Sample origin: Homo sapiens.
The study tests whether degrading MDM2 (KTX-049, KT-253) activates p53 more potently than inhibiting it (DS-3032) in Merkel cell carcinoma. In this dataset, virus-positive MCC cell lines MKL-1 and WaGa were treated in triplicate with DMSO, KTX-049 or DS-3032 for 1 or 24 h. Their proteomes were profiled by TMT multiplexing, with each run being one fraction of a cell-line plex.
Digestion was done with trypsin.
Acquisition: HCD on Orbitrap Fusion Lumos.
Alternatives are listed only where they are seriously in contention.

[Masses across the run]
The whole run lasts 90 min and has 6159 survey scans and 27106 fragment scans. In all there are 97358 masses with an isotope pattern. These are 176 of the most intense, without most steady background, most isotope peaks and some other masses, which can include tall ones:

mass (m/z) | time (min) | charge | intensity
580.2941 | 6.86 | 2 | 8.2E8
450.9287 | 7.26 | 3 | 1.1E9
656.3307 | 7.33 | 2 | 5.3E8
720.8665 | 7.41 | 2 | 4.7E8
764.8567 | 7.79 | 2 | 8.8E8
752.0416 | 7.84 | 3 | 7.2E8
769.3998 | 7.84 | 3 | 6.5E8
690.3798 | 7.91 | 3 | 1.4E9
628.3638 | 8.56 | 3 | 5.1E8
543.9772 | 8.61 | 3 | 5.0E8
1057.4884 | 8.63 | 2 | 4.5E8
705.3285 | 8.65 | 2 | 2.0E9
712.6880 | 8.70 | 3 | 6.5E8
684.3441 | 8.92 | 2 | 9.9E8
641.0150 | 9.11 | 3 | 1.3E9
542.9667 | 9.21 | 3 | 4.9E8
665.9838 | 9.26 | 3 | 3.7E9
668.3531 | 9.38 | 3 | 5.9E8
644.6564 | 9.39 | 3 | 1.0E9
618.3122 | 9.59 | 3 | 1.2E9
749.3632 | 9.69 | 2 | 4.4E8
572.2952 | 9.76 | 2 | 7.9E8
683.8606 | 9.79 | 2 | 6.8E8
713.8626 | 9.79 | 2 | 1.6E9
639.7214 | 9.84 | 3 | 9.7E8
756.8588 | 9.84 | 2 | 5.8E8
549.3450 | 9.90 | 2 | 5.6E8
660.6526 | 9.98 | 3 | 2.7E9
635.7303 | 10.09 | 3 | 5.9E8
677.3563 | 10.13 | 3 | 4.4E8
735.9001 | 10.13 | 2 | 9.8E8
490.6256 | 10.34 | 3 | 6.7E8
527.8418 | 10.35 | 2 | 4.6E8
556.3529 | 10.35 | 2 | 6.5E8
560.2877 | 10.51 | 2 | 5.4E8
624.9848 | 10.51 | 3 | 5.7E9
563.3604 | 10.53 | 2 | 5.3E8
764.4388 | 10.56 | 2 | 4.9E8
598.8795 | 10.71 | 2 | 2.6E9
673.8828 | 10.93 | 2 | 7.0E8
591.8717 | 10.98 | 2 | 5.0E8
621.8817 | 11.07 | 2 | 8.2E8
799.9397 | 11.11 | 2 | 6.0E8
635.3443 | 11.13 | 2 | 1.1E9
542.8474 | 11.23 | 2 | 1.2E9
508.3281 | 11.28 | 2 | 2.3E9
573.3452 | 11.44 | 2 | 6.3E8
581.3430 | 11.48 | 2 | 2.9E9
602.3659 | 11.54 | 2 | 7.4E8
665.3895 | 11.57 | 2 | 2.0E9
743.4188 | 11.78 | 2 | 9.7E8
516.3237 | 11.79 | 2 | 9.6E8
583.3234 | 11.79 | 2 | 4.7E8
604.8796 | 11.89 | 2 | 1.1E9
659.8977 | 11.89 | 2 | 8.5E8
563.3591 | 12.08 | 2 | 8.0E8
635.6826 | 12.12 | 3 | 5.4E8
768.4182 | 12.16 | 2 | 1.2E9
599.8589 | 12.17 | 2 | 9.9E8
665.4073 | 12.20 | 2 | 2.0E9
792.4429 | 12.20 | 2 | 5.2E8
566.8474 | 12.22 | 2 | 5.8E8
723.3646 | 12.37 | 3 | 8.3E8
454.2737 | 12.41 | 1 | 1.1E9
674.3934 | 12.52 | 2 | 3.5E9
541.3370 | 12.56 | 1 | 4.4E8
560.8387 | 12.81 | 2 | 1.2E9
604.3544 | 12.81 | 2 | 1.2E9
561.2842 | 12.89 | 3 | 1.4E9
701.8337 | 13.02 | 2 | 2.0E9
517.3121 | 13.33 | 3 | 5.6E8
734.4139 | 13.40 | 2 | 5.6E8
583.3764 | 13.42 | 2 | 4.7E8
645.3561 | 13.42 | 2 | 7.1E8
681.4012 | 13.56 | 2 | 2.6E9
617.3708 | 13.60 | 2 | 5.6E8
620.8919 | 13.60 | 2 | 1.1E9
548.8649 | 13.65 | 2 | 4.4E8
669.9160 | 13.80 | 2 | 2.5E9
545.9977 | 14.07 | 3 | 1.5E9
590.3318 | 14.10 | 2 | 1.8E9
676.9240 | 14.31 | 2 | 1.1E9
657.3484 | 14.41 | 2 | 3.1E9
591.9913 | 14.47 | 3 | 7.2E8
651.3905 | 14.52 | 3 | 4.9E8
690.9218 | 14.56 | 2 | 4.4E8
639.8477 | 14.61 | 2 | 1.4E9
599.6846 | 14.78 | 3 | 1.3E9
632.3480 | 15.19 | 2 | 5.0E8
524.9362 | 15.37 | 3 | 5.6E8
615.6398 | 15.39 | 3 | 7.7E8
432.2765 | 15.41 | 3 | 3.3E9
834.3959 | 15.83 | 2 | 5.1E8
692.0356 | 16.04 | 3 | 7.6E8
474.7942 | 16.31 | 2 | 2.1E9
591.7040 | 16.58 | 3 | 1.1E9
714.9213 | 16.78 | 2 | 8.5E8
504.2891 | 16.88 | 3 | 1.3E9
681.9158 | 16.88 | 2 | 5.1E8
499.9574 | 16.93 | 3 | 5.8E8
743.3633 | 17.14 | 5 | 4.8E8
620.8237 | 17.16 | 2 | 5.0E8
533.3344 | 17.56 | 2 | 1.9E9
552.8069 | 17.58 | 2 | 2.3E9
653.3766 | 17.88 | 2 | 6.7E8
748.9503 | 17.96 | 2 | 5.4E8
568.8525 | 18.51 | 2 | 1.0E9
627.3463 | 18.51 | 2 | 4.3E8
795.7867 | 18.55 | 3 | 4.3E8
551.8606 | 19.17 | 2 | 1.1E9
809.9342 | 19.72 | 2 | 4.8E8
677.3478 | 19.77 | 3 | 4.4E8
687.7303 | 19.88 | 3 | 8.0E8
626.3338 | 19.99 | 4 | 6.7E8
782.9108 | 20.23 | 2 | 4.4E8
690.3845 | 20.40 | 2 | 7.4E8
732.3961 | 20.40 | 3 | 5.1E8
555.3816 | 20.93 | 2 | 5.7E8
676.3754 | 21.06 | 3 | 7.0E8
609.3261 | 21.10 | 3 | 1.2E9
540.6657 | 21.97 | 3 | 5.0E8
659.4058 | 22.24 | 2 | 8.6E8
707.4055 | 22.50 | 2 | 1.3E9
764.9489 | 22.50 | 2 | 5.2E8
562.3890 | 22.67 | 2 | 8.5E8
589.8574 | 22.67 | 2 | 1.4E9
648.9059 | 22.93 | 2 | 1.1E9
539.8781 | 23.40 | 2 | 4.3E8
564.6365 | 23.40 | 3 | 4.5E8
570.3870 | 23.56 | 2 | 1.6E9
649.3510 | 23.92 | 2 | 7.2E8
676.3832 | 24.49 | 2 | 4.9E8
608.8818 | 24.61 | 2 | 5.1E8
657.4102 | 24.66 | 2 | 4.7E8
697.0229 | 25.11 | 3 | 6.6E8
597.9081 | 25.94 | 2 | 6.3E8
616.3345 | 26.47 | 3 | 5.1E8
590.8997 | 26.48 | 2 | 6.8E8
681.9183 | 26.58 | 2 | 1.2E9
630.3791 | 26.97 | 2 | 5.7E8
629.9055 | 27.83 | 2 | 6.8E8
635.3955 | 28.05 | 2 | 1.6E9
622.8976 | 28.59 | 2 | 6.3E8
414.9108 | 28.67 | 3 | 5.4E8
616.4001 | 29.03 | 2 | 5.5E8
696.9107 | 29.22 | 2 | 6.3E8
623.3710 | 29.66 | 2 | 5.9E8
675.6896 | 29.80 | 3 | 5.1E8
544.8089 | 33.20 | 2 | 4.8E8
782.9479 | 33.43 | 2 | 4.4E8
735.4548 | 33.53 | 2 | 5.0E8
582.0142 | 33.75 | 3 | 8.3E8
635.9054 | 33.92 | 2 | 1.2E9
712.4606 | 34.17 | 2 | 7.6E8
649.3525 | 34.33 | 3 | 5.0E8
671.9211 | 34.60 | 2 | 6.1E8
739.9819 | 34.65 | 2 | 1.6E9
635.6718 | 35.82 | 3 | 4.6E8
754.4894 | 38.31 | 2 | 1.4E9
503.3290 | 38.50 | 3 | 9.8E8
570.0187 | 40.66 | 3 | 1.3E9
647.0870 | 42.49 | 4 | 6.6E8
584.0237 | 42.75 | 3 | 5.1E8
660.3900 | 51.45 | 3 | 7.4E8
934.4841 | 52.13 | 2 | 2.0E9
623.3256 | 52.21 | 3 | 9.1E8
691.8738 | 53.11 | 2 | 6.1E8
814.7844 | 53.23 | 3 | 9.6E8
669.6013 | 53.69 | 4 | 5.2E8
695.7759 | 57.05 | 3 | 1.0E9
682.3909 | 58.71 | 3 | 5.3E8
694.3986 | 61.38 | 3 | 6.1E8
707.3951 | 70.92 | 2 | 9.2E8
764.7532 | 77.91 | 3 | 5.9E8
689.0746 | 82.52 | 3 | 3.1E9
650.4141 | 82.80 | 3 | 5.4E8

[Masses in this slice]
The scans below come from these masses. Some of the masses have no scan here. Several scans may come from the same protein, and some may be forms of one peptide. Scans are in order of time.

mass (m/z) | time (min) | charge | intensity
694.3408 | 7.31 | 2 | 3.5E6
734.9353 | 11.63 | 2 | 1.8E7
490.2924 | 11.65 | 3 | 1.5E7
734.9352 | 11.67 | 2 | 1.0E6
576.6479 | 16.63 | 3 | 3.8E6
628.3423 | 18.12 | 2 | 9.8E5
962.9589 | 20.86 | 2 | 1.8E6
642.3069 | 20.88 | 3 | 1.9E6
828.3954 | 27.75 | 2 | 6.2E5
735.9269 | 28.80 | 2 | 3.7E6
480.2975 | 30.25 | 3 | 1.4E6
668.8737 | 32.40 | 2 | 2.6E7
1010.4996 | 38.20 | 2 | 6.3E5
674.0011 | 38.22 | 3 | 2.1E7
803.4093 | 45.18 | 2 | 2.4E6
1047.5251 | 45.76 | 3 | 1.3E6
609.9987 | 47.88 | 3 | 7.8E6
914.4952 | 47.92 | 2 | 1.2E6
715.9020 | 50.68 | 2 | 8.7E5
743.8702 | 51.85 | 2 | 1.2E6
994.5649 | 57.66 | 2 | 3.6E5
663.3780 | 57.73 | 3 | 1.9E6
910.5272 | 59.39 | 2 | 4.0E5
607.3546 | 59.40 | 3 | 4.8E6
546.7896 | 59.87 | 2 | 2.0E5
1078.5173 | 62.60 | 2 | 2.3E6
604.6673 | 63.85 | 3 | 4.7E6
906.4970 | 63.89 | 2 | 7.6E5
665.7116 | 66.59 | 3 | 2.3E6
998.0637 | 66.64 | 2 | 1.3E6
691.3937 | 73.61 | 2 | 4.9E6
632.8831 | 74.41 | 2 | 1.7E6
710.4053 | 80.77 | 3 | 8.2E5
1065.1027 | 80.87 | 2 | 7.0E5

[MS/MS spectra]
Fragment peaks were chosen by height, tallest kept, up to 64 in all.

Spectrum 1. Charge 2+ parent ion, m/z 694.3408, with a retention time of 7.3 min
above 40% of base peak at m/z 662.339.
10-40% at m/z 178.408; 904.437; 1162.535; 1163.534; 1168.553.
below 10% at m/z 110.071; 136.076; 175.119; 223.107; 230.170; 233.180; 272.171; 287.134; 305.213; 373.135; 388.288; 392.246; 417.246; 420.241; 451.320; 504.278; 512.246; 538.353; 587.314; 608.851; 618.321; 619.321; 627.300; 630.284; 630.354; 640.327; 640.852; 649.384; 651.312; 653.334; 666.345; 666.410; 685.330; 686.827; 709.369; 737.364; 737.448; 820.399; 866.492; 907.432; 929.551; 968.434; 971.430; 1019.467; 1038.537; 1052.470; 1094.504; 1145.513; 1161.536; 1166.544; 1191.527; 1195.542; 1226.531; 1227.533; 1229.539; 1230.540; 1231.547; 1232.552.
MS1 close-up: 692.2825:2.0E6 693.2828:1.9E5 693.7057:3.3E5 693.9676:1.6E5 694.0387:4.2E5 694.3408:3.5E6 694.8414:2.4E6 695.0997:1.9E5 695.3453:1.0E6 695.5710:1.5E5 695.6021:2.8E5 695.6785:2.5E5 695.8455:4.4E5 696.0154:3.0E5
Peaks accounted for:
  175.119 y1 +R
  417.246 y3 +LE
  504.278 y4 +S
  651.312 y5 +M[Oxidation]
  968.434 y8 +STE
  420.241 b1 +[TMTpro]-D
  737.364 b4 +STE
  971.430 b6 +M[Oxidation]S
  287.134 y2-NH3
  587.314 y5-CH4SO
  904.437 y8-CH4SO
  820.399 b5-CH4SO
  907.432 b6-CH4SO
  1195.542 b8-H2O
  392.246 a1
  709.369 a4
  662.339 parent-CH4SO(2+)
  685.330 parent-H2O(2+)
  305.213 intact tag
What it could be:
1) [TMTpro]-DSTEM[Oxidation]SLER	very likely
Source protein: Zinc finger protein 629 (ZNF629, Q9UEG4)

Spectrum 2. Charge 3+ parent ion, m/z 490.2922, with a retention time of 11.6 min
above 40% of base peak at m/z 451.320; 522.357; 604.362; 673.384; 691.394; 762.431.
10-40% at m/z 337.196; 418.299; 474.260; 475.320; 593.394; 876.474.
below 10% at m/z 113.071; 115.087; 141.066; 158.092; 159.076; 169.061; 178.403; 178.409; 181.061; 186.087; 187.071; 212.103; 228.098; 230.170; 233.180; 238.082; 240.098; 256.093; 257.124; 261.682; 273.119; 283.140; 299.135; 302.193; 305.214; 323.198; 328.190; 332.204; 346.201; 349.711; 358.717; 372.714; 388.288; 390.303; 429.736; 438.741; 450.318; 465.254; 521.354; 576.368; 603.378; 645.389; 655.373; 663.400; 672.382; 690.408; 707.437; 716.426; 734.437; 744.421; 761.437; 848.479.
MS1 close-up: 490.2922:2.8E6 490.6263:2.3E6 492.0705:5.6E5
Peaks accounted for:
  451.320 y1 +K[TMTpro]
  522.357 y2 +A
  261.682 y2(2+)
  593.394 y3 +A
  707.437 y4 +N
  418.299 b1 +[TMTpro]-L
  475.320 b2 +G
  604.362 b3 +E
  691.394 b4 +S
  762.431 b5 +A
  876.474 b6 +N
  690.408 y4-NH3
  848.479 y6-NH3
  673.384 b4-H2O
  744.421 b5-H2O
  390.303 a1
  576.368 a3
  663.400 a4
  734.437 a5
  141.066 int. SA-H2O
  158.092 int. AN-CO
  159.076 int. SA
  169.061 int. GE-H2O
  186.087 int. AN
  187.071 int. GE
  257.124 int. ANA
  273.119 int. SAN
  305.214 intact tag
What it could be:
1) [TMTpro]-LGESANAAK[TMTpro]	near certain
Source protein: Sideroflexin-1 (SFXN1, Q9H9B4)

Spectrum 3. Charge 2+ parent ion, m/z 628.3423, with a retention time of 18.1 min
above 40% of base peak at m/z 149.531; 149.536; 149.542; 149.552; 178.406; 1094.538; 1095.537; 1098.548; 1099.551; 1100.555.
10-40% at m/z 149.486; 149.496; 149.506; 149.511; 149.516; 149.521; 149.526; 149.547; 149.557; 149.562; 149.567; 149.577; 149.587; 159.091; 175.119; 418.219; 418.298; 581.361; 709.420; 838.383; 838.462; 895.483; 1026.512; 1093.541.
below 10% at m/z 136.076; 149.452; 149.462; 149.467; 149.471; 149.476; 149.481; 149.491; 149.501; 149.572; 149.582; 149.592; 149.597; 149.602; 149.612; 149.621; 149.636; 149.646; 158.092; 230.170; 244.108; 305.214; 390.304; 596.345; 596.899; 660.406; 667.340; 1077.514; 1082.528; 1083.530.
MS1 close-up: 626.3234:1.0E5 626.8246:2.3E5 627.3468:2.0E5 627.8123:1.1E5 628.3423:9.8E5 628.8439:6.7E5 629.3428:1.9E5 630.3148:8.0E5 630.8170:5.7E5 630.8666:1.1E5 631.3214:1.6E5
Peaks accounted for:
  175.119 y1 +R
  418.219 y3 +GW
  838.383 y6 +YQE
  418.298 b1 +[TMTpro]-I
  581.361 b2 +Y
  709.420 b3 +Q
  838.462 b4 +E
  895.483 b5 +G
  158.092 y1-NH3
  390.304 a1
  136.076 imm Y
  159.091 imm W
  305.214 intact tag
What it could be:
1) [TMTpro]-IYQEGWR	very likely
Source protein: DNA replication complex GINS protein PSF3 (GINS3, Q9BRX5)

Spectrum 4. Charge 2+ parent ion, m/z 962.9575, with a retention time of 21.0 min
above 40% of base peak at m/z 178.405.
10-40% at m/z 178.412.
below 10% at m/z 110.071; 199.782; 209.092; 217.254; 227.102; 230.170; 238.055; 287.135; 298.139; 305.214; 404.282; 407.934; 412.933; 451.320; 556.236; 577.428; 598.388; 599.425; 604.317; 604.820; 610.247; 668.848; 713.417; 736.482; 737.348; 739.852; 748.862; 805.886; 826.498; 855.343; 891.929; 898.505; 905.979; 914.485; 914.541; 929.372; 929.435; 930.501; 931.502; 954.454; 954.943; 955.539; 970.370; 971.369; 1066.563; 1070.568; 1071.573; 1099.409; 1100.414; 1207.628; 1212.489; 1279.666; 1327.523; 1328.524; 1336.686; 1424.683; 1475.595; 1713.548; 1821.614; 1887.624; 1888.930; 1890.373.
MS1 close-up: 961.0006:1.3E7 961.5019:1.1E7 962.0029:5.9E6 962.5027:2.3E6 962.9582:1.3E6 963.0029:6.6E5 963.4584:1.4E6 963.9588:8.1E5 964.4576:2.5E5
Peaks accounted for:
  451.320 y1 +K[TMTpro]
  598.388 y2 +F
  713.417 y3 +D
  826.498 y4 +L
  955.539 y5 +E
  1070.568 y6 +D
  1207.628 y7 +H
  604.317 y7(2+)
  855.343 b8
  970.370 b9 +D
  1099.409 b10 +E
  1212.489 b11 +L
  1327.523 b12 +D
  739.852 y10-NH3(2+)
  227.102 b2-H2O
  298.139 b3-H2O
  287.135 int. TAN
  110.071 imm H
  305.214 intact tag
  1071.573 y6 13C
  1100.414 b10 13C
What it could be:
1) [Acetyl]-TTANC[Carbamidomethyl]GAHDELDFK[TMTpro]	near certain
Source protein: Nuclear factor of activated T-cells, cytoplasmic 3 (NFATC3, Q12968)

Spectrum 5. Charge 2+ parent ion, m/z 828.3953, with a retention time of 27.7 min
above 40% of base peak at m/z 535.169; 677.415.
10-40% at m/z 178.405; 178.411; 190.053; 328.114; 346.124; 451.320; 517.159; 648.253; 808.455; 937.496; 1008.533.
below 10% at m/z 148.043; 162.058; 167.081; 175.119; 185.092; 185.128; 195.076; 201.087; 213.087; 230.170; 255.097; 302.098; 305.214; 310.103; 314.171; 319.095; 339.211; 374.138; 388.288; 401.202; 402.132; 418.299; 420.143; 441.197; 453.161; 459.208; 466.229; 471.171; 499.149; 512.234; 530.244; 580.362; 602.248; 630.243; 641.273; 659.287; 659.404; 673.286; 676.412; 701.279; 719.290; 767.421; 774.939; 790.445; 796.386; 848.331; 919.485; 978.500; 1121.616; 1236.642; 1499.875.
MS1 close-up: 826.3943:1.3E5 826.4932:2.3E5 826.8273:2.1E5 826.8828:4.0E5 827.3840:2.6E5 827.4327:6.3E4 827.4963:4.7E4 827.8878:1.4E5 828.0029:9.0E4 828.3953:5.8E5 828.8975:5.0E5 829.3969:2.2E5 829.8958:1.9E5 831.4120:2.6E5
Peaks accounted for:
  451.320 y1 +K[TMTpro]
  580.362 y2 +E
  677.415 y3 +P
  808.455 y4 +M
  937.496 y5 +E
  1008.533 y6 +A
  1121.616 y7 +L
  1236.642 y8 +D
  190.053 b1 +[Acetyl]-M[Oxidation]
  319.095 b2 +E
  420.143 b3 +T
  535.169 b4 +D
  648.253 b5 +L
  719.290 b6 +A
  848.331 b7 +E
  659.404 y3-H2O
  790.445 y4-H2O
  919.485 y5-H2O
  255.097 b2-CH4SO
  402.132 b3-H2O
  471.171 b4-CH4SO
  517.159 b4-H2O
  630.243 b5-H2O
  701.279 b6-H2O
  162.058 a1
  185.128 int. LA
  201.087 int. AE
  314.171 int. LAE
  328.114 int. ETD-H2O
  346.124 int. ETD
  401.202 int. TDLA
  459.208 int. ETDL
  305.214 intact tag
What it could be:
1) [Acetyl]-M[Oxidation]ETDLAEMPEK[TMTpro]	near certain
Source protein: Forkhead box protein O3B (FOXO3B, A0A2Z4LIS9) (or a close relative)

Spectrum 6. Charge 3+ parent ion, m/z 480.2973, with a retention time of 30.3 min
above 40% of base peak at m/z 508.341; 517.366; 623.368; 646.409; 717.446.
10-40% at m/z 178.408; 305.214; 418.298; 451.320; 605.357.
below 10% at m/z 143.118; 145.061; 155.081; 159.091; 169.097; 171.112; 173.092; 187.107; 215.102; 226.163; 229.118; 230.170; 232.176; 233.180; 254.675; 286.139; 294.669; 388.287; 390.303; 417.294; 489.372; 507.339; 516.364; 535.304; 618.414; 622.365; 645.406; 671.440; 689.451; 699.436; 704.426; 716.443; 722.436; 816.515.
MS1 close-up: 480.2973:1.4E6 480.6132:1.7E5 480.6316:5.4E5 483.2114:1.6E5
Peaks accounted for:
  451.320 y1 +K[TMTpro]
  226.163 y1(2+)
  508.341 y2 +G
  254.675 y2(2+)
  623.368 y3 +D
  722.436 y4 +V
  418.298 b1 +[TMTpro]-L
  517.366 b2 +V
  646.409 b3 +E
  717.446 b4 +A
  816.515 b5 +V
  605.357 y3-H2O
  704.426 y4-H2O
  699.436 b4-H2O
  390.303 a1
  489.372 a2
  618.414 a3
  689.451 a4
  143.118 int. AV-CO
  171.112 int. AV
  187.107 int. VD-CO
  215.102 int. VD
  229.118 int. VE
  286.139 int. AVD
  305.214 intact tag
What it could be:
1) [TMTpro]-LVEAVDGK[TMTpro]	likely
2) [TMTpro]-IVEAVDGK[TMTpro]	long shot
The sequence fits with Ile and with Leu.
Source protein: Procollagen galactosyltransferase 1 (COLGALT1, Q8NBJ5) (or a close relative)

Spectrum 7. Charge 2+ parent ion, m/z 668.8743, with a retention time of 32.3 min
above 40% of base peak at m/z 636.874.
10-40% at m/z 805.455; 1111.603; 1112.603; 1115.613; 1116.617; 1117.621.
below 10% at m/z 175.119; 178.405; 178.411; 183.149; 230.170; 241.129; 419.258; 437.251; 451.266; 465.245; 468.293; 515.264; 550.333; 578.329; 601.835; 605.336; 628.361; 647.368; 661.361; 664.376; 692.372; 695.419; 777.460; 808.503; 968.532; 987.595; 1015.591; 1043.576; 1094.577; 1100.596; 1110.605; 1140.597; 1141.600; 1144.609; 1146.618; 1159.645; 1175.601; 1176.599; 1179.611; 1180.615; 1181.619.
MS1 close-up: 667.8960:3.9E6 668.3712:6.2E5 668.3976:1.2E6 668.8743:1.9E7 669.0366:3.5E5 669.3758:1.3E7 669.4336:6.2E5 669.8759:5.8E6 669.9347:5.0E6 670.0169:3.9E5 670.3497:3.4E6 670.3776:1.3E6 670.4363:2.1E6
Peaks accounted for:
  175.119 y1 +R
  465.245 b1 +[TMTpro]-C[Carbamidomethyl]
  578.329 b2 +I
  692.372 b3 +N
  805.455 b4 +I
  1015.591 b6 +PL
  468.293 y4-CH4SO
  515.264 y4-NH3
  695.419 y6-CH4SO
  808.503 y7-CH4SO
  1144.609 b7-H2O
  437.251 a1
  550.333 a2
  664.376 a3
  777.460 a4
  987.595 a6
  636.874 parent-CH4SO(2+)
What it could be:
1) [TMTpro]-C[Carbamidomethyl]INIPLM[Oxidation]R	very likely
Source protein: Sideroflexin-1 (SFXN1, Q9H9B4) (or a close relative)

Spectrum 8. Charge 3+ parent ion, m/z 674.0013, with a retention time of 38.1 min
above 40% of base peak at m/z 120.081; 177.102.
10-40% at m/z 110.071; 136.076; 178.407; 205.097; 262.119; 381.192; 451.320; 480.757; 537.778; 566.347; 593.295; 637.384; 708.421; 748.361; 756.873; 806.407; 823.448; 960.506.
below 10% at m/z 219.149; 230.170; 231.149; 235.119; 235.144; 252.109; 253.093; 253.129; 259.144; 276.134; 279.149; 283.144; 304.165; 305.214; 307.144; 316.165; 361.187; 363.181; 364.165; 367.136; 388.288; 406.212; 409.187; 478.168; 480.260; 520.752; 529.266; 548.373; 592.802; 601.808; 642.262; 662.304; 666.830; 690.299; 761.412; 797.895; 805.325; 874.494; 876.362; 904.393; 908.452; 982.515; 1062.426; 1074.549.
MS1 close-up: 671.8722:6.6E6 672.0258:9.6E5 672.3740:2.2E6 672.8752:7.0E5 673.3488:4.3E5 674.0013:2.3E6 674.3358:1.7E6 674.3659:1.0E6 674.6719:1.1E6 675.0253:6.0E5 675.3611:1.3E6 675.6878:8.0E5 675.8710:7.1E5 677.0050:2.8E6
Peaks accounted for:
  451.320 y1 +K[TMTpro]
  566.347 y2 +D
  637.384 y3 +A
  708.421 y4 +A
  823.448 y5 +D
  960.506 y6 +H
  480.757 y6(2+)
  1074.549 y7 +N
  537.778 y7(2+)
  601.808 y8(2+) +Q
  756.873 y10(2+) +YF
  806.407 y11(2+) +V
  908.452 y13(2+) +GF
  205.097 b2 +GF
  262.119 b3 +G
  409.187 b4 +F
  529.266 y7-NH3(2+)
  592.802 y8-H2O(2+)
  593.295 y8-NH3(2+)
  666.830 y9-NH3(2+)
  748.361 y10-NH3(2+)
  797.895 y11-NH3(2+)
  177.102 a2
  381.192 a4
  252.109 int. NH
  253.093 int. HD
  276.134 int. FQ
  304.165 int. GFV
  367.136 int. NHD
  110.071 imm H
  120.081 imm F
  136.076 imm Y
  305.214 intact tag
What it could be:
1) GFGFVYFQNHDAADK[TMTpro]	near certain
Source protein: Heterogeneous nuclear ribonucleoprotein A0 (HNRNPA0, Q13151)

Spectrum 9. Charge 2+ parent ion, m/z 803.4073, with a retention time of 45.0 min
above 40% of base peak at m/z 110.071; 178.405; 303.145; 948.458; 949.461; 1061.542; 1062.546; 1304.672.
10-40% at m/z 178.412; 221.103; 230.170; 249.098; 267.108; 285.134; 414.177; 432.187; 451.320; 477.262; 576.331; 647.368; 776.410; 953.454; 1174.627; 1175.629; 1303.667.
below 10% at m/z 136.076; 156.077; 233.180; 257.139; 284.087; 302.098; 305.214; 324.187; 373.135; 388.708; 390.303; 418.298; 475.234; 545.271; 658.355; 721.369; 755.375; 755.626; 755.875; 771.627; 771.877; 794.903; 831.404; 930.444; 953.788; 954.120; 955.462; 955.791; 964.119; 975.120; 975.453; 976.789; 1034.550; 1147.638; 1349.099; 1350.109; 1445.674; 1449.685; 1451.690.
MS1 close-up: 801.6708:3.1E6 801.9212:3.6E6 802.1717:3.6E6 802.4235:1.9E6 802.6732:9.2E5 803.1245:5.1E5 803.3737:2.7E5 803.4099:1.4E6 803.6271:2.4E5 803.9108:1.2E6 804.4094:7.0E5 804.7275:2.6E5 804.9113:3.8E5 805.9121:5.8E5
Peaks accounted for:
  303.145 y2 +HF
  432.187 y3 +E
  545.271 y4 +I
  658.355 y5 +L
  477.262 b2 +[TMTpro]-GD
  576.331 b3 +V
  647.368 b4 +A
  776.410 b5 +E
  948.458 b7 +GD
  1061.542 b8 +L
  1174.627 b9 +I
  1303.667 b10 +E
  285.134 y2-H2O
  414.177 y3-H2O
  755.375 y6-H2O
  930.444 b7-H2O
  249.098 int. EH-H2O
  267.108 int. EH
  284.087 int. EGD-H2O
  302.098 int. EGD
  373.135 int. AEGD
  110.071 imm H
  305.214 intact tag
  949.461 b7 13C
  1062.546 b8 13C
What it could be:
1) [TMTpro]-GDVAEGDLIEHF	near certain
Source protein: Heterogeneous nuclear ribonucleoprotein A0 (HNRNPA0, Q13151)

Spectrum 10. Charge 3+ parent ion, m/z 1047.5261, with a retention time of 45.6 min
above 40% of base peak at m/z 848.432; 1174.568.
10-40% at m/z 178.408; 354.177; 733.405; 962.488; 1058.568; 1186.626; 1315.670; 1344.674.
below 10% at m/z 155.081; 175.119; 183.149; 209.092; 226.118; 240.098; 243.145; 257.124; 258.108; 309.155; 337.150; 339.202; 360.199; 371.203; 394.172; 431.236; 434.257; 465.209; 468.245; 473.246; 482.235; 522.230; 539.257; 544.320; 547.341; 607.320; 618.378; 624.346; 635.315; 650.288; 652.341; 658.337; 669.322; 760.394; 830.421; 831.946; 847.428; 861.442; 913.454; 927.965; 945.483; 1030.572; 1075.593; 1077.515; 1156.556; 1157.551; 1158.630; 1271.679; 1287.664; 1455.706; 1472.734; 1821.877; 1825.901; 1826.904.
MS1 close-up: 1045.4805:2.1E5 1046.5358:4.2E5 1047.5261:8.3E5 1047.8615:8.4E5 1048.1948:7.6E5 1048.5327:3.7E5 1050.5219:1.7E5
Peaks accounted for:
  175.119 y1 +R
  360.199 y3 +GQ
  431.236 y4 +A
  544.320 y5 +L
  760.394 y7 +SE
  861.442 y8 +T
  962.488 y9 +T
  1077.515 y10 +D
  539.257 y10(2+)
  1174.568 y11 +P
  1344.674 y13 +GI
  1472.734 y14 +Q
  1825.901 y18
  913.454 y18(2+)
  434.257 b1 +[TMTpro]-E
  547.341 b2 +I
  618.378 b3 +A
  733.405 b4 +D
  848.432 b5 +D
  945.483 b6 +P
  1058.568 b7 +L
  1186.626 b8 +Q
  1315.670 b9 +E
  1156.556 y11-H2O
  1157.551 y11-NH3
  1455.706 y14-NH3
  830.421 b5-H2O
  1030.572 a7
  1158.630 a8
  155.081 int. PG
  226.118 int. PGA
  240.098 int. QE-H2O
  257.124 int. QQ
  258.108 int. QE
  339.202 int. PLQ
  354.177 int. PGAQ
  468.245 int. PLQE
  482.235 int. PGAQQ
  1826.904 y18 13C
What it could be:
1) [TMTpro]-EIADDPLQEPGAQQGIPDTTSELAGQR	near certain
Source protein: Break repair meiotic recombinase recruitment factor 1 (BRME1, Q0VDD7)

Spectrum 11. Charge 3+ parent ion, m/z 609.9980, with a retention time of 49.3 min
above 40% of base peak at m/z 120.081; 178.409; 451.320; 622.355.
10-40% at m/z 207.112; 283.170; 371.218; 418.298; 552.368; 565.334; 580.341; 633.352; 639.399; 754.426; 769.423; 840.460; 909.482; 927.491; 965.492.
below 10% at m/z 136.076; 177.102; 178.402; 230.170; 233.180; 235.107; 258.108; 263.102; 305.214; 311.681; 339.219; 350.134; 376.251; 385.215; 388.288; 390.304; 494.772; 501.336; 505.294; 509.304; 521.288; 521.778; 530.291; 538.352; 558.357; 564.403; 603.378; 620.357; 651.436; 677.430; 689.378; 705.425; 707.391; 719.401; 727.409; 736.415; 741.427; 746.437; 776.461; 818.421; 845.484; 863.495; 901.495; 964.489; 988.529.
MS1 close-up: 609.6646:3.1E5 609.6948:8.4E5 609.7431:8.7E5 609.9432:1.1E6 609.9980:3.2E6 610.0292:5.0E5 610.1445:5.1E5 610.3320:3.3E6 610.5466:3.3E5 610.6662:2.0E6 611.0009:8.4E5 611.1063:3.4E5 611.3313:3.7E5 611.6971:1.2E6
Peaks accounted for:
  451.320 y1 +K[TMTpro]
  552.368 y2 +T
  639.399 y3 +S
  754.426 y4 +D
  901.495 y5 +F
  988.529 y6 +S
  494.772 y6(2+)
  530.291 y7(2+) +A
  418.298 b1 +[TMTpro]-L
  565.334 b2 +M[Oxidation]
  622.355 b3 +G
  769.423 b4 +F
  840.460 b5 +A
  927.491 b6 +S
  736.415 y4-H2O
  521.778 y7-NH3(2+)
  501.336 b2-CH4SO
  558.357 b3-CH4SO
  705.425 b4-CH4SO
  776.461 b5-CH4SO
  863.495 b6-CH4SO
  909.482 b6-H2O
  390.304 a1
  741.427 a4
  207.112 int. SF-CO
  235.107 int. SF
  263.102 int. FD
  350.134 int. SFD
  120.081 imm F
  305.214 intact tag
What it could be:
1) [TMTpro]-LM[Oxidation]GFASFDSTK[TMTpro]	near certain
Source protein: U4/U6.U5 small nuclear ribonucleoprotein 27 kDa protein (SNRNP27, Q8WVK2)

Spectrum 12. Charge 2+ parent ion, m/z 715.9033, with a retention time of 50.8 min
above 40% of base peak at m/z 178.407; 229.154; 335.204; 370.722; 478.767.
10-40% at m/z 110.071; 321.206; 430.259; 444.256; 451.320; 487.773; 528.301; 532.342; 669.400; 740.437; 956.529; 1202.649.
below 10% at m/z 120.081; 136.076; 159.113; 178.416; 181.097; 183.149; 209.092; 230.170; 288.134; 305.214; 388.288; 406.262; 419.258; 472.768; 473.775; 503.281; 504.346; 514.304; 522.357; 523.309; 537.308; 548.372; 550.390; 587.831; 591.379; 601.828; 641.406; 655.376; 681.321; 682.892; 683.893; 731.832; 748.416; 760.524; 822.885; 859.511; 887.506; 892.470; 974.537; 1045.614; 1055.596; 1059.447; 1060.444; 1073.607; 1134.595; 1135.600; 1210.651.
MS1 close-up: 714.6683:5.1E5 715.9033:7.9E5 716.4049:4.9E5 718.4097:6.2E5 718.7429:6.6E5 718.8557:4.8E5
Peaks accounted for:
  229.154 y2 +PL
  419.258 b1 +[TMTpro]-N
  532.342 b2 +L
  669.400 b3 +H
  740.437 b4 +A
  887.506 b5 +F
  444.256 b5(2+)
  974.537 b6 +S
  487.773 b6(2+)
  1073.607 b7 +V
  537.308 b7(2+)
  1202.649 b8 +E
  601.828 b8(2+)
  956.529 b6-H2O
  478.767 b6-H2O(2+)
  1055.596 b7-H2O
  528.301 b7-H2O(2+)
  504.346 a2
  641.406 a3
  859.511 a5
  1045.614 a7
  110.071 imm H
  120.081 imm F
  305.214 intact tag
What it could be:
1) [TMTpro]-NLHAFSVEPL	near certain
Source protein: Procollagen galactosyltransferase 1 (COLGALT1, Q8NBJ5)

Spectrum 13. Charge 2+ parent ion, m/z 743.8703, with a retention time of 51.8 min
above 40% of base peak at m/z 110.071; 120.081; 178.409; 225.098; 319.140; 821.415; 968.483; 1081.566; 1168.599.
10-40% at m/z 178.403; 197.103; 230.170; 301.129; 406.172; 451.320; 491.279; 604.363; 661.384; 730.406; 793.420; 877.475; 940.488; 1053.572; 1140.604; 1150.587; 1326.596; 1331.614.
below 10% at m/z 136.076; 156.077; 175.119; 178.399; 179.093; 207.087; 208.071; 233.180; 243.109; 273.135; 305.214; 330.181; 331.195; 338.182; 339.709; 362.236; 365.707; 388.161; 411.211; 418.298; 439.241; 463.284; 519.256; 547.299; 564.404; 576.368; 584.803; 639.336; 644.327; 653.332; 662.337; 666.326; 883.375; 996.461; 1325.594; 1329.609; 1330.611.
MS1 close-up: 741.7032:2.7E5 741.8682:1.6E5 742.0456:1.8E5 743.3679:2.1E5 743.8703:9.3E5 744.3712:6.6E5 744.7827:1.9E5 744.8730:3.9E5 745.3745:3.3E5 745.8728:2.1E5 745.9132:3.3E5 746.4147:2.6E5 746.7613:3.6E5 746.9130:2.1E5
Peaks accounted for:
  319.140 y2 +HY
  406.172 y3 +S
  519.256 y4 +L
  666.326 y5 +F
  883.375 y7 +GC[Carbamidomethyl]
  996.461 y8 +L
  362.236 b1 +[TMTpro]-G
  491.279 b2 +E
  604.363 b3 +L
  661.384 b4 +G
  821.415 b5 +C[Carbamidomethyl]
  968.483 b6 +F
  1081.566 b7 +L
  1168.599 b8 +S
  653.332 b9(2+) +H
  301.129 y2-H2O
  388.161 y3-H2O
  1150.587 b8-H2O
  644.327 b9-H2O(2+)
  463.284 a2
  576.368 a3
  793.420 a5
  940.488 a6
  1053.572 a7
  1140.604 a8
  197.103 int. SH-CO
  207.087 int. SH-H2O
  225.098 int. SH
  338.182 int. LSH
  110.071 imm H
  120.081 imm F
  136.076 imm Y
  305.214 intact tag
What it could be:
1) [TMTpro]-GELGC[Carbamidomethyl]FLSHY	very likely
2) [TMTpro]-GEIGC[Carbamidomethyl]FLSHY	long shot
The sequence fits with Ile and with Leu.
Source protein: Procollagen galactosyltransferase 1 (COLGALT1, Q8NBJ5) (or a close relative)

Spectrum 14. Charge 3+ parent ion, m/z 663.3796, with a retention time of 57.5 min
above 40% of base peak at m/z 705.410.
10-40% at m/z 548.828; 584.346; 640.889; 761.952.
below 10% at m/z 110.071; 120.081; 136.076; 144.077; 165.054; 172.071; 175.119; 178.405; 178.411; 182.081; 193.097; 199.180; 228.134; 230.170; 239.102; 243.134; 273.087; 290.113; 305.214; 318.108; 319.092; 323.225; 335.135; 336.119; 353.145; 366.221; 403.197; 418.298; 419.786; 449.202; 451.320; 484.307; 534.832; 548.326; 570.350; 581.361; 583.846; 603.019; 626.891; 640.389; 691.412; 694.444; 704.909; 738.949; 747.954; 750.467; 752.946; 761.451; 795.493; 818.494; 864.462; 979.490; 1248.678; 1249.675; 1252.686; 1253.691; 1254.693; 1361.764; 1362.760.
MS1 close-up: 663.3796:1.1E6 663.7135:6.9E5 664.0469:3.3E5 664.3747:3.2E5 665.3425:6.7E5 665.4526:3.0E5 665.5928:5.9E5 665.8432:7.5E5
Peaks accounted for:
  182.081 y1 +Y
  239.102 y2 +G
  353.145 y3 +N
  419.786 b2(2+) +[TMTpro]-TK[TMTpro]
  484.307 b3(2+) +E
  548.828 b4(2+) +E
  584.346 b5(2+) +A
  640.889 b6(2+) +L
  705.410 b7(2+) +E
  761.952 b8(2+) +L
  818.494 b9(2+) +I
  335.135 y3-H2O
  336.119 y3-NH3
  449.202 y4-NH3
  752.946 b8-H2O(2+)
  144.077 int. NG-CO
  172.071 int. NG
  228.134 int. IN
  243.134 int. LE
  136.076 imm Y
  305.214 intact tag
What it could be:
1) [TMTpro]-TK[TMTpro]EEALELINGY	near certain
Source protein: Peptidyl-prolyl cis-trans isomerase NIMA-interacting 1 (PIN1, Q13526)

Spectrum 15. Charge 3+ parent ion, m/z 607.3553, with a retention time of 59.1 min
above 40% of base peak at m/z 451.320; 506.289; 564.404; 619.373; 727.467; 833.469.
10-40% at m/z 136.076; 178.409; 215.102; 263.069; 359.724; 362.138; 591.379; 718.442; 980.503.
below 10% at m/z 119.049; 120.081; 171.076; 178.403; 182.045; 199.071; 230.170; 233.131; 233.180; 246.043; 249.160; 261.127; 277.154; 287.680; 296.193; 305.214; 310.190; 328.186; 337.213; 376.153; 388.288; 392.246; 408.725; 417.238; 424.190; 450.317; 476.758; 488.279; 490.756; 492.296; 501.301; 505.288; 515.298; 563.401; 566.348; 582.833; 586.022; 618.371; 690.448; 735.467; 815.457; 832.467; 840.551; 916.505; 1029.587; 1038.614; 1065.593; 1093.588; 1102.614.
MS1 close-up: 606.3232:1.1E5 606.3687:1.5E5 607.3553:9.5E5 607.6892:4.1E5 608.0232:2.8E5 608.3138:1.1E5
Peaks accounted for:
  451.320 y1 +K[TMTpro]
  564.404 y2 +L
  727.467 y3 +Y
  840.551 y4 +L
  1102.614 y6 +DM[Oxidation]
  392.246 b1 +[TMTpro]-S
  506.289 b2 +N
  619.373 b3 +I
  718.442 b4 +V
  833.469 b5 +D
  980.503 b6 +M[Oxidation]
  1093.588 b7 +L
  1038.614 y6-CH4SO
  488.279 b2-H2O
  815.457 b5-H2O
  916.505 b6-CH4SO
  1029.587 b7-CH4SO
  591.379 a3
  690.448 a4
  1065.593 a7
  586.022 parent-CH4SO(3+)
  215.102 int. VD
  233.131 int. M[Oxidation]L-CO
  249.160 int. LY-CO
  261.127 int. M[Oxidation]L
  263.069 int. DM[Oxidation]
  277.154 int. LY
  328.186 int. IVD
  362.138 int. VDM[Oxidation]
  376.153 int. DM[Oxidation]L
  424.190 int. M[Oxidation]LY
  136.076 imm Y
  305.214 intact tag
What it could be:
1) [TMTpro]-SNIVDM[Oxidation]LYLK[TMTpro]	near certain
Source protein: Metal transporter CNNM3 (CNNM3, Q8NE01)

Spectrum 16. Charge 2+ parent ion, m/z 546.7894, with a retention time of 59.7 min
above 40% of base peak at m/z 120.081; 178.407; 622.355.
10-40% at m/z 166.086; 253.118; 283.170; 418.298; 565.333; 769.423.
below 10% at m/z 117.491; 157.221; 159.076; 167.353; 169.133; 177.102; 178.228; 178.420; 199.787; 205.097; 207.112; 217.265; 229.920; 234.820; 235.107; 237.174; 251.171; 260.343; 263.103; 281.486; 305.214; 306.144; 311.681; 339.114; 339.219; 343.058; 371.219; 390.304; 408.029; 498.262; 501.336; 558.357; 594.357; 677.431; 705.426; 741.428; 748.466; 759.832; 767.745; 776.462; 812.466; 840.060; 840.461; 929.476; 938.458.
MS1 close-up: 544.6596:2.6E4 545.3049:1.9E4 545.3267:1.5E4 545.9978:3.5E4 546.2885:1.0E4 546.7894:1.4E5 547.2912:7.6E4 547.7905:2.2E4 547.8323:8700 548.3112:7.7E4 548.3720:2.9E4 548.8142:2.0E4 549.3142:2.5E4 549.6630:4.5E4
Relative to scan 11, the neutral mass is about 735.41 Da lighter. Shared peaks include that scan's b1, b2, b3, b4 and b5. Moved by the same mass: that scan's y5 to 166.086 (y1 here), y6 to 253.118 (y2 here).
Peaks accounted for:
  166.086 y1 +F
  253.118 y2 +S
  418.298 b1 +[TMTpro]-L
  565.333 b2 +M[Oxidation]
  622.355 b3 +G
  769.423 b4 +F
  840.461 b5 +A
  235.107 y2-H2O
  306.144 y3-H2O
  501.336 b2-CH4SO
  558.357 b3-CH4SO
  705.426 b4-CH4SO
  776.462 b5-CH4SO
  390.304 a1
  594.357 a3
  741.428 a4
  812.466 a5
  159.076 int. AS
  177.102 int. GF-CO
  205.097 int. GF
  120.081 imm F
  305.214 intact tag
What it could be:
1) [TMTpro]-LM[Oxidation]GFASF	near certain
Source protein: U4/U6.U5 small nuclear ribonucleoprotein 27 kDa protein (SNRNP27, Q8WVK2)

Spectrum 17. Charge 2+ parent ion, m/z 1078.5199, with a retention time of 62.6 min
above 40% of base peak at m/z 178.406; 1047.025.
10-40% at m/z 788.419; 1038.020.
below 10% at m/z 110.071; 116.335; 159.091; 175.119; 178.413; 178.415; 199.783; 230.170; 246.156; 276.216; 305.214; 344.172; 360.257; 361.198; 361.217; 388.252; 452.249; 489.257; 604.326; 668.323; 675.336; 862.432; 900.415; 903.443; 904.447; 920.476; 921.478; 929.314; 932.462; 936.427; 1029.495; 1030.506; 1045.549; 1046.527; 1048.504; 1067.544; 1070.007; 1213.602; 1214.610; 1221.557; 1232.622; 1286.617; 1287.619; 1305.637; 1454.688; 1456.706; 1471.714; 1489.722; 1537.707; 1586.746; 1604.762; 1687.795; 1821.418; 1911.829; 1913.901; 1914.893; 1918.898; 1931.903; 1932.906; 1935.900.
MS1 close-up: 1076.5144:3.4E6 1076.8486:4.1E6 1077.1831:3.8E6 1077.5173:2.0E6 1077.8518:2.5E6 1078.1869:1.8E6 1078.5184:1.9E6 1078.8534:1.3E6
Peaks accounted for: none
What it could be: unassigned

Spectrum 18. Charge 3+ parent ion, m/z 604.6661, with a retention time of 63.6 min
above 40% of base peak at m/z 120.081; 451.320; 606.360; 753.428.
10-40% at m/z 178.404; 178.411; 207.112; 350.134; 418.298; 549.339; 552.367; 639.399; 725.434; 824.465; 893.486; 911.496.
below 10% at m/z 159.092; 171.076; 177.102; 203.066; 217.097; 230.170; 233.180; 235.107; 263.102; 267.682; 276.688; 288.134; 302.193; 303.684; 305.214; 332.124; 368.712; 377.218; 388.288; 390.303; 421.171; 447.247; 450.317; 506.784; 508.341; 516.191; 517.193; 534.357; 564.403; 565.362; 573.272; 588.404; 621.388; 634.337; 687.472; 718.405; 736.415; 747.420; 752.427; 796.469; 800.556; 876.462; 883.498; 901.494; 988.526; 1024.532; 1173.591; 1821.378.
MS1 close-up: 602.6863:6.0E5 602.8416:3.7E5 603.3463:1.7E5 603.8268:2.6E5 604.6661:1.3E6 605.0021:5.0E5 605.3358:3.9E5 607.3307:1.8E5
Against scan 11, the neutral mass is about 16.00 Da lighter. Recurring here: that scan's b1, y1, y2, y3, y5 and y6. Moved by the same mass: scan 11's b2 to 549.339, b3 to 606.360, b4 to 753.428, b5 to 824.465, b6 to 911.496.
Peaks accounted for:
  451.320 y1 +K[TMTpro]
  552.367 y2 +T
  276.688 y2(2+)
  639.399 y3 +S
  901.494 y5 +FD
  988.526 y6 +S
  418.298 b1 +[TMTpro]-L
  549.339 b2 +M
  606.360 b3 +G
  753.428 b4 +F
  824.465 b5 +A
  911.496 b6 +S
  1173.591 b8 +FD
  534.357 y2-H2O
  267.682 y2-H2O(2+)
  621.388 y3-H2O
  736.415 y4-H2O
  368.712 y4-H2O(2+)
  893.486 b6-H2O
  390.303 a1
  725.434 a4
  796.469 a5
  883.498 a6
  203.066 int. DS
  207.112 int. SF-CO
  217.097 int. SF-H2O
  235.107 int. SF
  263.102 int. FD
  332.124 int. SFD-H2O
  350.134 int. SFD
  421.171 int. ASFD
  120.081 imm F
  305.214 intact tag
What it could be:
1) [TMTpro]-LMGFASFDSTK[TMTpro]	near certain
Source protein: U4/U6.U5 small nuclear ribonucleoprotein 27 kDa protein (SNRNP27, Q8WVK2)

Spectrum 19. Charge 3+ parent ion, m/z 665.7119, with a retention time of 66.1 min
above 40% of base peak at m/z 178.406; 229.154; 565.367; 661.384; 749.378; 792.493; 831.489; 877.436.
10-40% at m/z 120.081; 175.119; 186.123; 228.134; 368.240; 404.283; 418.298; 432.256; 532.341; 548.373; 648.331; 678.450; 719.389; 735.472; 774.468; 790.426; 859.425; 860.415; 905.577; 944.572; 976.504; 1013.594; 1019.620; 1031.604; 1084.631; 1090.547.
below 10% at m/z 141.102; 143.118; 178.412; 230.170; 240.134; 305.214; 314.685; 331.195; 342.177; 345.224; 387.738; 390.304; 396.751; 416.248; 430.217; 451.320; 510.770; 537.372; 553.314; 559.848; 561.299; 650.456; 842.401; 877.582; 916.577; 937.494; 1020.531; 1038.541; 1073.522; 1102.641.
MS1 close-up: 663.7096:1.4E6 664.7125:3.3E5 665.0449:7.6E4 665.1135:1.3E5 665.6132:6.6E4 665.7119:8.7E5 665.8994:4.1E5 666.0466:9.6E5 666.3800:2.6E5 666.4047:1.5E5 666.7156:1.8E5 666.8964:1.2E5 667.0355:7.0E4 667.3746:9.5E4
Peaks accounted for:
  175.119 y1 +R
  345.224 y3 +GL
  432.256 y4 +S
  561.299 y5 +E
  648.331 y6 +S
  749.378 y7 +T
  877.436 y8 +Q
  976.504 y9 +V
  1090.547 y10 +N
  418.298 b1 +[TMTpro]-L
  565.367 b2 +F
  678.450 b3 +I
  735.472 b4 +G
  792.493 b5 +G
  905.577 b6 +L
  1019.620 b7 +N
  859.425 y8-H2O
  860.415 y8-NH3
  430.217 y8-H2O(2+)
  1073.522 y10-NH3
  390.304 a1
  537.372 a2
  650.456 a3
  877.582 a6
  228.134 int. LN
  342.177 int. NVQ
  120.081 imm F
  305.214 intact tag
What it could be:
1) [TMTpro]-LFIGGLNVQTSESGLR	near certain
Source protein: Heterogeneous nuclear ribonucleoprotein A0 (HNRNPA0, Q13151)

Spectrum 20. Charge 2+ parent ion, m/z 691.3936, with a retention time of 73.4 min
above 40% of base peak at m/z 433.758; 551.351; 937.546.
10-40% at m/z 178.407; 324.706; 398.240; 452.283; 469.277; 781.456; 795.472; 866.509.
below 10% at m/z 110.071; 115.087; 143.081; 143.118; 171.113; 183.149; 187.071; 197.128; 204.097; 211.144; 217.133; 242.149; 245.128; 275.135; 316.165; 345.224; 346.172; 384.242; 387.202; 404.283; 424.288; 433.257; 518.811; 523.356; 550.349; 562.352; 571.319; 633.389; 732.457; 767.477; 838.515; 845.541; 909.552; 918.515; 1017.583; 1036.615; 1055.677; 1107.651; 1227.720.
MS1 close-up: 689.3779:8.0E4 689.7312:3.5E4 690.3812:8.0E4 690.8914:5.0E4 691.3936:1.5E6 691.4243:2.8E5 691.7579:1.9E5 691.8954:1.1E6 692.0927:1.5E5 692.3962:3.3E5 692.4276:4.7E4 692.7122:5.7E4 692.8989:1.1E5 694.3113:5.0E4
Peaks accounted for:
  204.097 y2 +AN
  275.135 y3 +A
  346.172 y4 +A
  452.283 b1 +[TMTpro]-F
  551.351 b2 +V
  795.472 b4 +PF
  866.509 b5 +A
  937.546 b6 +A
  1036.615 b7 +V
  1107.651 b8 +A
  187.071 y2-NH3
  424.288 a1
  523.356 a2
  767.477 a4
  838.515 a5
  909.552 a6
  115.087 int. AA-CO
  143.081 int. AA
  143.118 int. AV-CO
  171.113 int. AV
  197.128 int. VP
  217.133 int. PF-CO
  242.149 int. AAV
  245.128 int. PF
  316.165 int. PFA
  387.202 int. PFAA
What it could be:
1) [TMTpro]-FVPFAAVAAAN	near certain
Source protein: Sideroflexin-1 (SFXN1, Q9H9B4) (or a close relative)

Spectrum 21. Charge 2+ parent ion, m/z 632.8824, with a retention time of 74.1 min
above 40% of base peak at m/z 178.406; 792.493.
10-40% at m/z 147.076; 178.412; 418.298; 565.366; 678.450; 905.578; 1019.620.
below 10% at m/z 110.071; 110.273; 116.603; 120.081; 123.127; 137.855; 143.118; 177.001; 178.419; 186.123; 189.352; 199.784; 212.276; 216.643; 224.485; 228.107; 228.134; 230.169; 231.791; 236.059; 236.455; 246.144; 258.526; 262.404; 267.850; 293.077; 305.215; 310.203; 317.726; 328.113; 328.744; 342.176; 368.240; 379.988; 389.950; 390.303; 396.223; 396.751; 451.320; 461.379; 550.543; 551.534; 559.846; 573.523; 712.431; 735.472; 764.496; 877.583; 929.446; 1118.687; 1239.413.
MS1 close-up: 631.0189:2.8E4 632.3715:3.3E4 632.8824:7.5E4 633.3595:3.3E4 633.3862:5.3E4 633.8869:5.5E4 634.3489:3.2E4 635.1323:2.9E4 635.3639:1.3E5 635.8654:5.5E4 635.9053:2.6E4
Relative to scan 19, this peptide measures about 730.36 Da lighter. Shared peaks include scan 19's b1, b2, b3, b4, b5, b6 and b7. Shifted by that mass: that scan's y8 to 147.076 (y1 here), y9 to 246.144 (y2 here).
Peaks accounted for:
  147.076 y1 +Q
  246.144 y2 +V
  418.298 b1 +[TMTpro]-L
  565.366 b2 +F
  678.450 b3 +I
  735.472 b4 +G
  792.493 b5 +G
  905.578 b6 +L
  1019.620 b7 +N
  1118.687 b8 +V
  228.134 y2-H2O
  342.176 y3-H2O
  390.303 a1
  764.496 a5
  877.583 a6
  120.081 imm F
  305.215 intact tag
What it could be:
1) [TMTpro]-LFIGGLNVQ	near certain
Source protein: Heterogeneous nuclear ribonucleoprotein A0 (HNRNPA0, Q13151)

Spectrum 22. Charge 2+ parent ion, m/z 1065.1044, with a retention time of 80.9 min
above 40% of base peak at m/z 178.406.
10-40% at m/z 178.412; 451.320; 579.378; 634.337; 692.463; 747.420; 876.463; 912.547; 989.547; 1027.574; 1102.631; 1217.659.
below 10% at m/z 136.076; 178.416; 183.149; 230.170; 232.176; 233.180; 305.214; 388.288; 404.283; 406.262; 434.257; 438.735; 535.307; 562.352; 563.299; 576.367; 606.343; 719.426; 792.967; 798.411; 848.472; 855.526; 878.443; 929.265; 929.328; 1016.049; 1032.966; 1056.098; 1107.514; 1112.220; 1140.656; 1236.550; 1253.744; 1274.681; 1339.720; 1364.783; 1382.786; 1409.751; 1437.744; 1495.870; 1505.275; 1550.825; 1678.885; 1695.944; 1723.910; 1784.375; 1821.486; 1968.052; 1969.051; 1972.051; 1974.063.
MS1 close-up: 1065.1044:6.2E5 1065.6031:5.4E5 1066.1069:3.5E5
Peaks accounted for:
  451.320 y1 +K[TMTpro]
  579.378 y2 +Q
  692.463 y3 +I
  855.526 y4 +Y
  912.547 y5 +G
  1027.574 y6 +N[Deamidated]
  1140.656 y7 +I
  1253.744 y8 +L
  1382.786 y9 +E
  1495.870 y10 +L
  1695.944 y12 +EA
  848.472 y12(2+)
  434.257 b1 +[TMTpro]-E
  563.299 b2 +E
  634.337 b3 +A
  747.420 b4 +L
  876.463 b5 +E
  989.547 b6 +L
  1102.631 b7 +I
  1217.659 b8 +N[Deamidated]
  1274.681 b9 +G
  1437.744 b10 +Y
  1550.825 b11 +I
  1678.885 b12 +Q
  562.352 y2-NH3
  1364.783 y9-H2O
  406.262 a1
  535.307 a2
  606.343 a3
  719.426 a4
  1409.751 a10
  1056.098 parent-H2O(2+)
  136.076 imm Y
  305.214 intact tag
What it could be:
1) [TMTpro]-EEALELIN[Deamidated]GYIQK[TMTpro]	near certain
Source protein: Peptidyl-prolyl cis-trans isomerase NIMA-interacting 1 (PIN1, Q13526)

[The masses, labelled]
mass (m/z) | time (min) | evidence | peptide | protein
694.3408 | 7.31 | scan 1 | [TMTpro]-DSTEM[Oxidation]SLER | ZNF629
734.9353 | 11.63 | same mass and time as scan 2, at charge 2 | [TMTpro]-LGESANAAK[TMTpro] | SFXN1
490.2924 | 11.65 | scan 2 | [TMTpro]-LGESANAAK[TMTpro] | SFXN1
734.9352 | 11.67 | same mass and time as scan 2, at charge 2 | [TMTpro]-LGESANAAK[TMTpro] | SFXN1
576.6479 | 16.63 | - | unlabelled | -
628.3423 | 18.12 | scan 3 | [TMTpro]-IYQEGWR | GINS3
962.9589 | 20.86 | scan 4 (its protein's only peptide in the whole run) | [Acetyl]-TTANC[Carbamidomethyl]GAHDELDFK[TMTpro] | NFATC3 (rests on one peptide)
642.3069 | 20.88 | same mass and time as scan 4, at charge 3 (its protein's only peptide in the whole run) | [Acetyl]-TTANC[Carbamidomethyl]GAHDELDFK[TMTpro] | NFATC3 (rests on one peptide)
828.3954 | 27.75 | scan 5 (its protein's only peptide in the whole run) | [Acetyl]-M[Oxidation]ETDLAEMPEK[TMTpro] | FOXO3B (or a close relative) (rests on one peptide)
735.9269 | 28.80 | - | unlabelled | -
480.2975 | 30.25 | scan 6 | [TMTpro]-LVEAVDGK[TMTpro] (I or L uncertain) | COLGALT1 (or a close relative)
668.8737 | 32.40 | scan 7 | [TMTpro]-C[Carbamidomethyl]INIPLM[Oxidation]R | SFXN1 (or a close relative)
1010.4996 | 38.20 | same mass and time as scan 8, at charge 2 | GFGFVYFQNHDAADK[TMTpro] | HNRNPA0
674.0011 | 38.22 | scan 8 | GFGFVYFQNHDAADK[TMTpro] | HNRNPA0
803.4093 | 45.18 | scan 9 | [TMTpro]-GDVAEGDLIEHF | HNRNPA0
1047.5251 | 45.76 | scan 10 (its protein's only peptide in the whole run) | [TMTpro]-EIADDPLQEPGAQQGIPDTTSELAGQR | BRME1 (rests on one peptide)
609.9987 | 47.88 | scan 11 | [TMTpro]-LM[Oxidation]GFASFDSTK[TMTpro] | SNRNP27
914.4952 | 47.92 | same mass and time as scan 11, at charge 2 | [TMTpro]-LM[Oxidation]GFASFDSTK[TMTpro] | SNRNP27
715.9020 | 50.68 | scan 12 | [TMTpro]-NLHAFSVEPL | COLGALT1
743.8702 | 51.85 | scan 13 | [TMTpro]-GELGC[Carbamidomethyl]FLSHY | COLGALT1 (or a close relative)
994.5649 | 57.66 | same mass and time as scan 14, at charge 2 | [TMTpro]-TK[TMTpro]EEALELINGY | PIN1
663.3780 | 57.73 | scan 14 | [TMTpro]-TK[TMTpro]EEALELINGY | PIN1
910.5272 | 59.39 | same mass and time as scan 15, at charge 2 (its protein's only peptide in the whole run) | [TMTpro]-SNIVDM[Oxidation]LYLK[TMTpro] | CNNM3 (rests on one peptide)
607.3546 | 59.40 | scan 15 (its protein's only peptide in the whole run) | [TMTpro]-SNIVDM[Oxidation]LYLK[TMTpro] | CNNM3 (rests on one peptide)
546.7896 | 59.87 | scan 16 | [TMTpro]-LM[Oxidation]GFASF | SNRNP27
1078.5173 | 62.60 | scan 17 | unlabelled | -
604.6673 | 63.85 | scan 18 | [TMTpro]-LMGFASFDSTK[TMTpro] | SNRNP27
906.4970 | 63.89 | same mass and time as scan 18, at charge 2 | [TMTpro]-LMGFASFDSTK[TMTpro] | SNRNP27
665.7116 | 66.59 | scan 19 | [TMTpro]-LFIGGLNVQTSESGLR | HNRNPA0
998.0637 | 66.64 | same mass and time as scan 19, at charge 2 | [TMTpro]-LFIGGLNVQTSESGLR | HNRNPA0
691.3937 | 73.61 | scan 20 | [TMTpro]-FVPFAAVAAAN | SFXN1 (or a close relative)
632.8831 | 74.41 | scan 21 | [TMTpro]-LFIGGLNVQ | HNRNPA0
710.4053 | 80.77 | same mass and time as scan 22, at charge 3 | [TMTpro]-EEALELIN[Deamidated]GYIQK[TMTpro] | PIN1
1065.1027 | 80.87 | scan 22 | [TMTpro]-EEALELIN[Deamidated]GYIQK[TMTpro] | PIN1

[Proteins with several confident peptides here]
- Scans 2, 7 and 20: 3 peptides of Sideroflexin-1 (SFXN1, Q9H9B4). These scans cover residues 179-197 and 215-223 of its 322 residues. 2 of the peptides could also come from a close relative.
- Scans 6, 12 and 13: 3 peptides of Procollagen galactosyltransferase 1 (COLGALT1, Q8NBJ5). These scans cover residues 371-378, 408-417 and 545-554 of its 622 residues. 2 of the peptides could also come from a close relative.
- Scans 8, 9, 19 and 21: 4 peptides of Heterogeneous nuclear ribonucleoprotein A0 (HNRNPA0, Q13151). These scans cover residues 9-24, 107-118 and 140-154 of its 305 residues.
- Scans 11, 16 and 18: 2 peptides of U4/U6.U5 small nuclear ribonucleoprotein 27 kDa protein (SNRNP27, Q8WVK2). These scans cover residues 106-116 of its 155 residues.
- Scans 14 and 22: 2 peptides of Peptidyl-prolyl cis-trans isomerase NIMA-interacting 1 (PIN1, Q13526). These scans cover residues 81-95 of its 163 residues.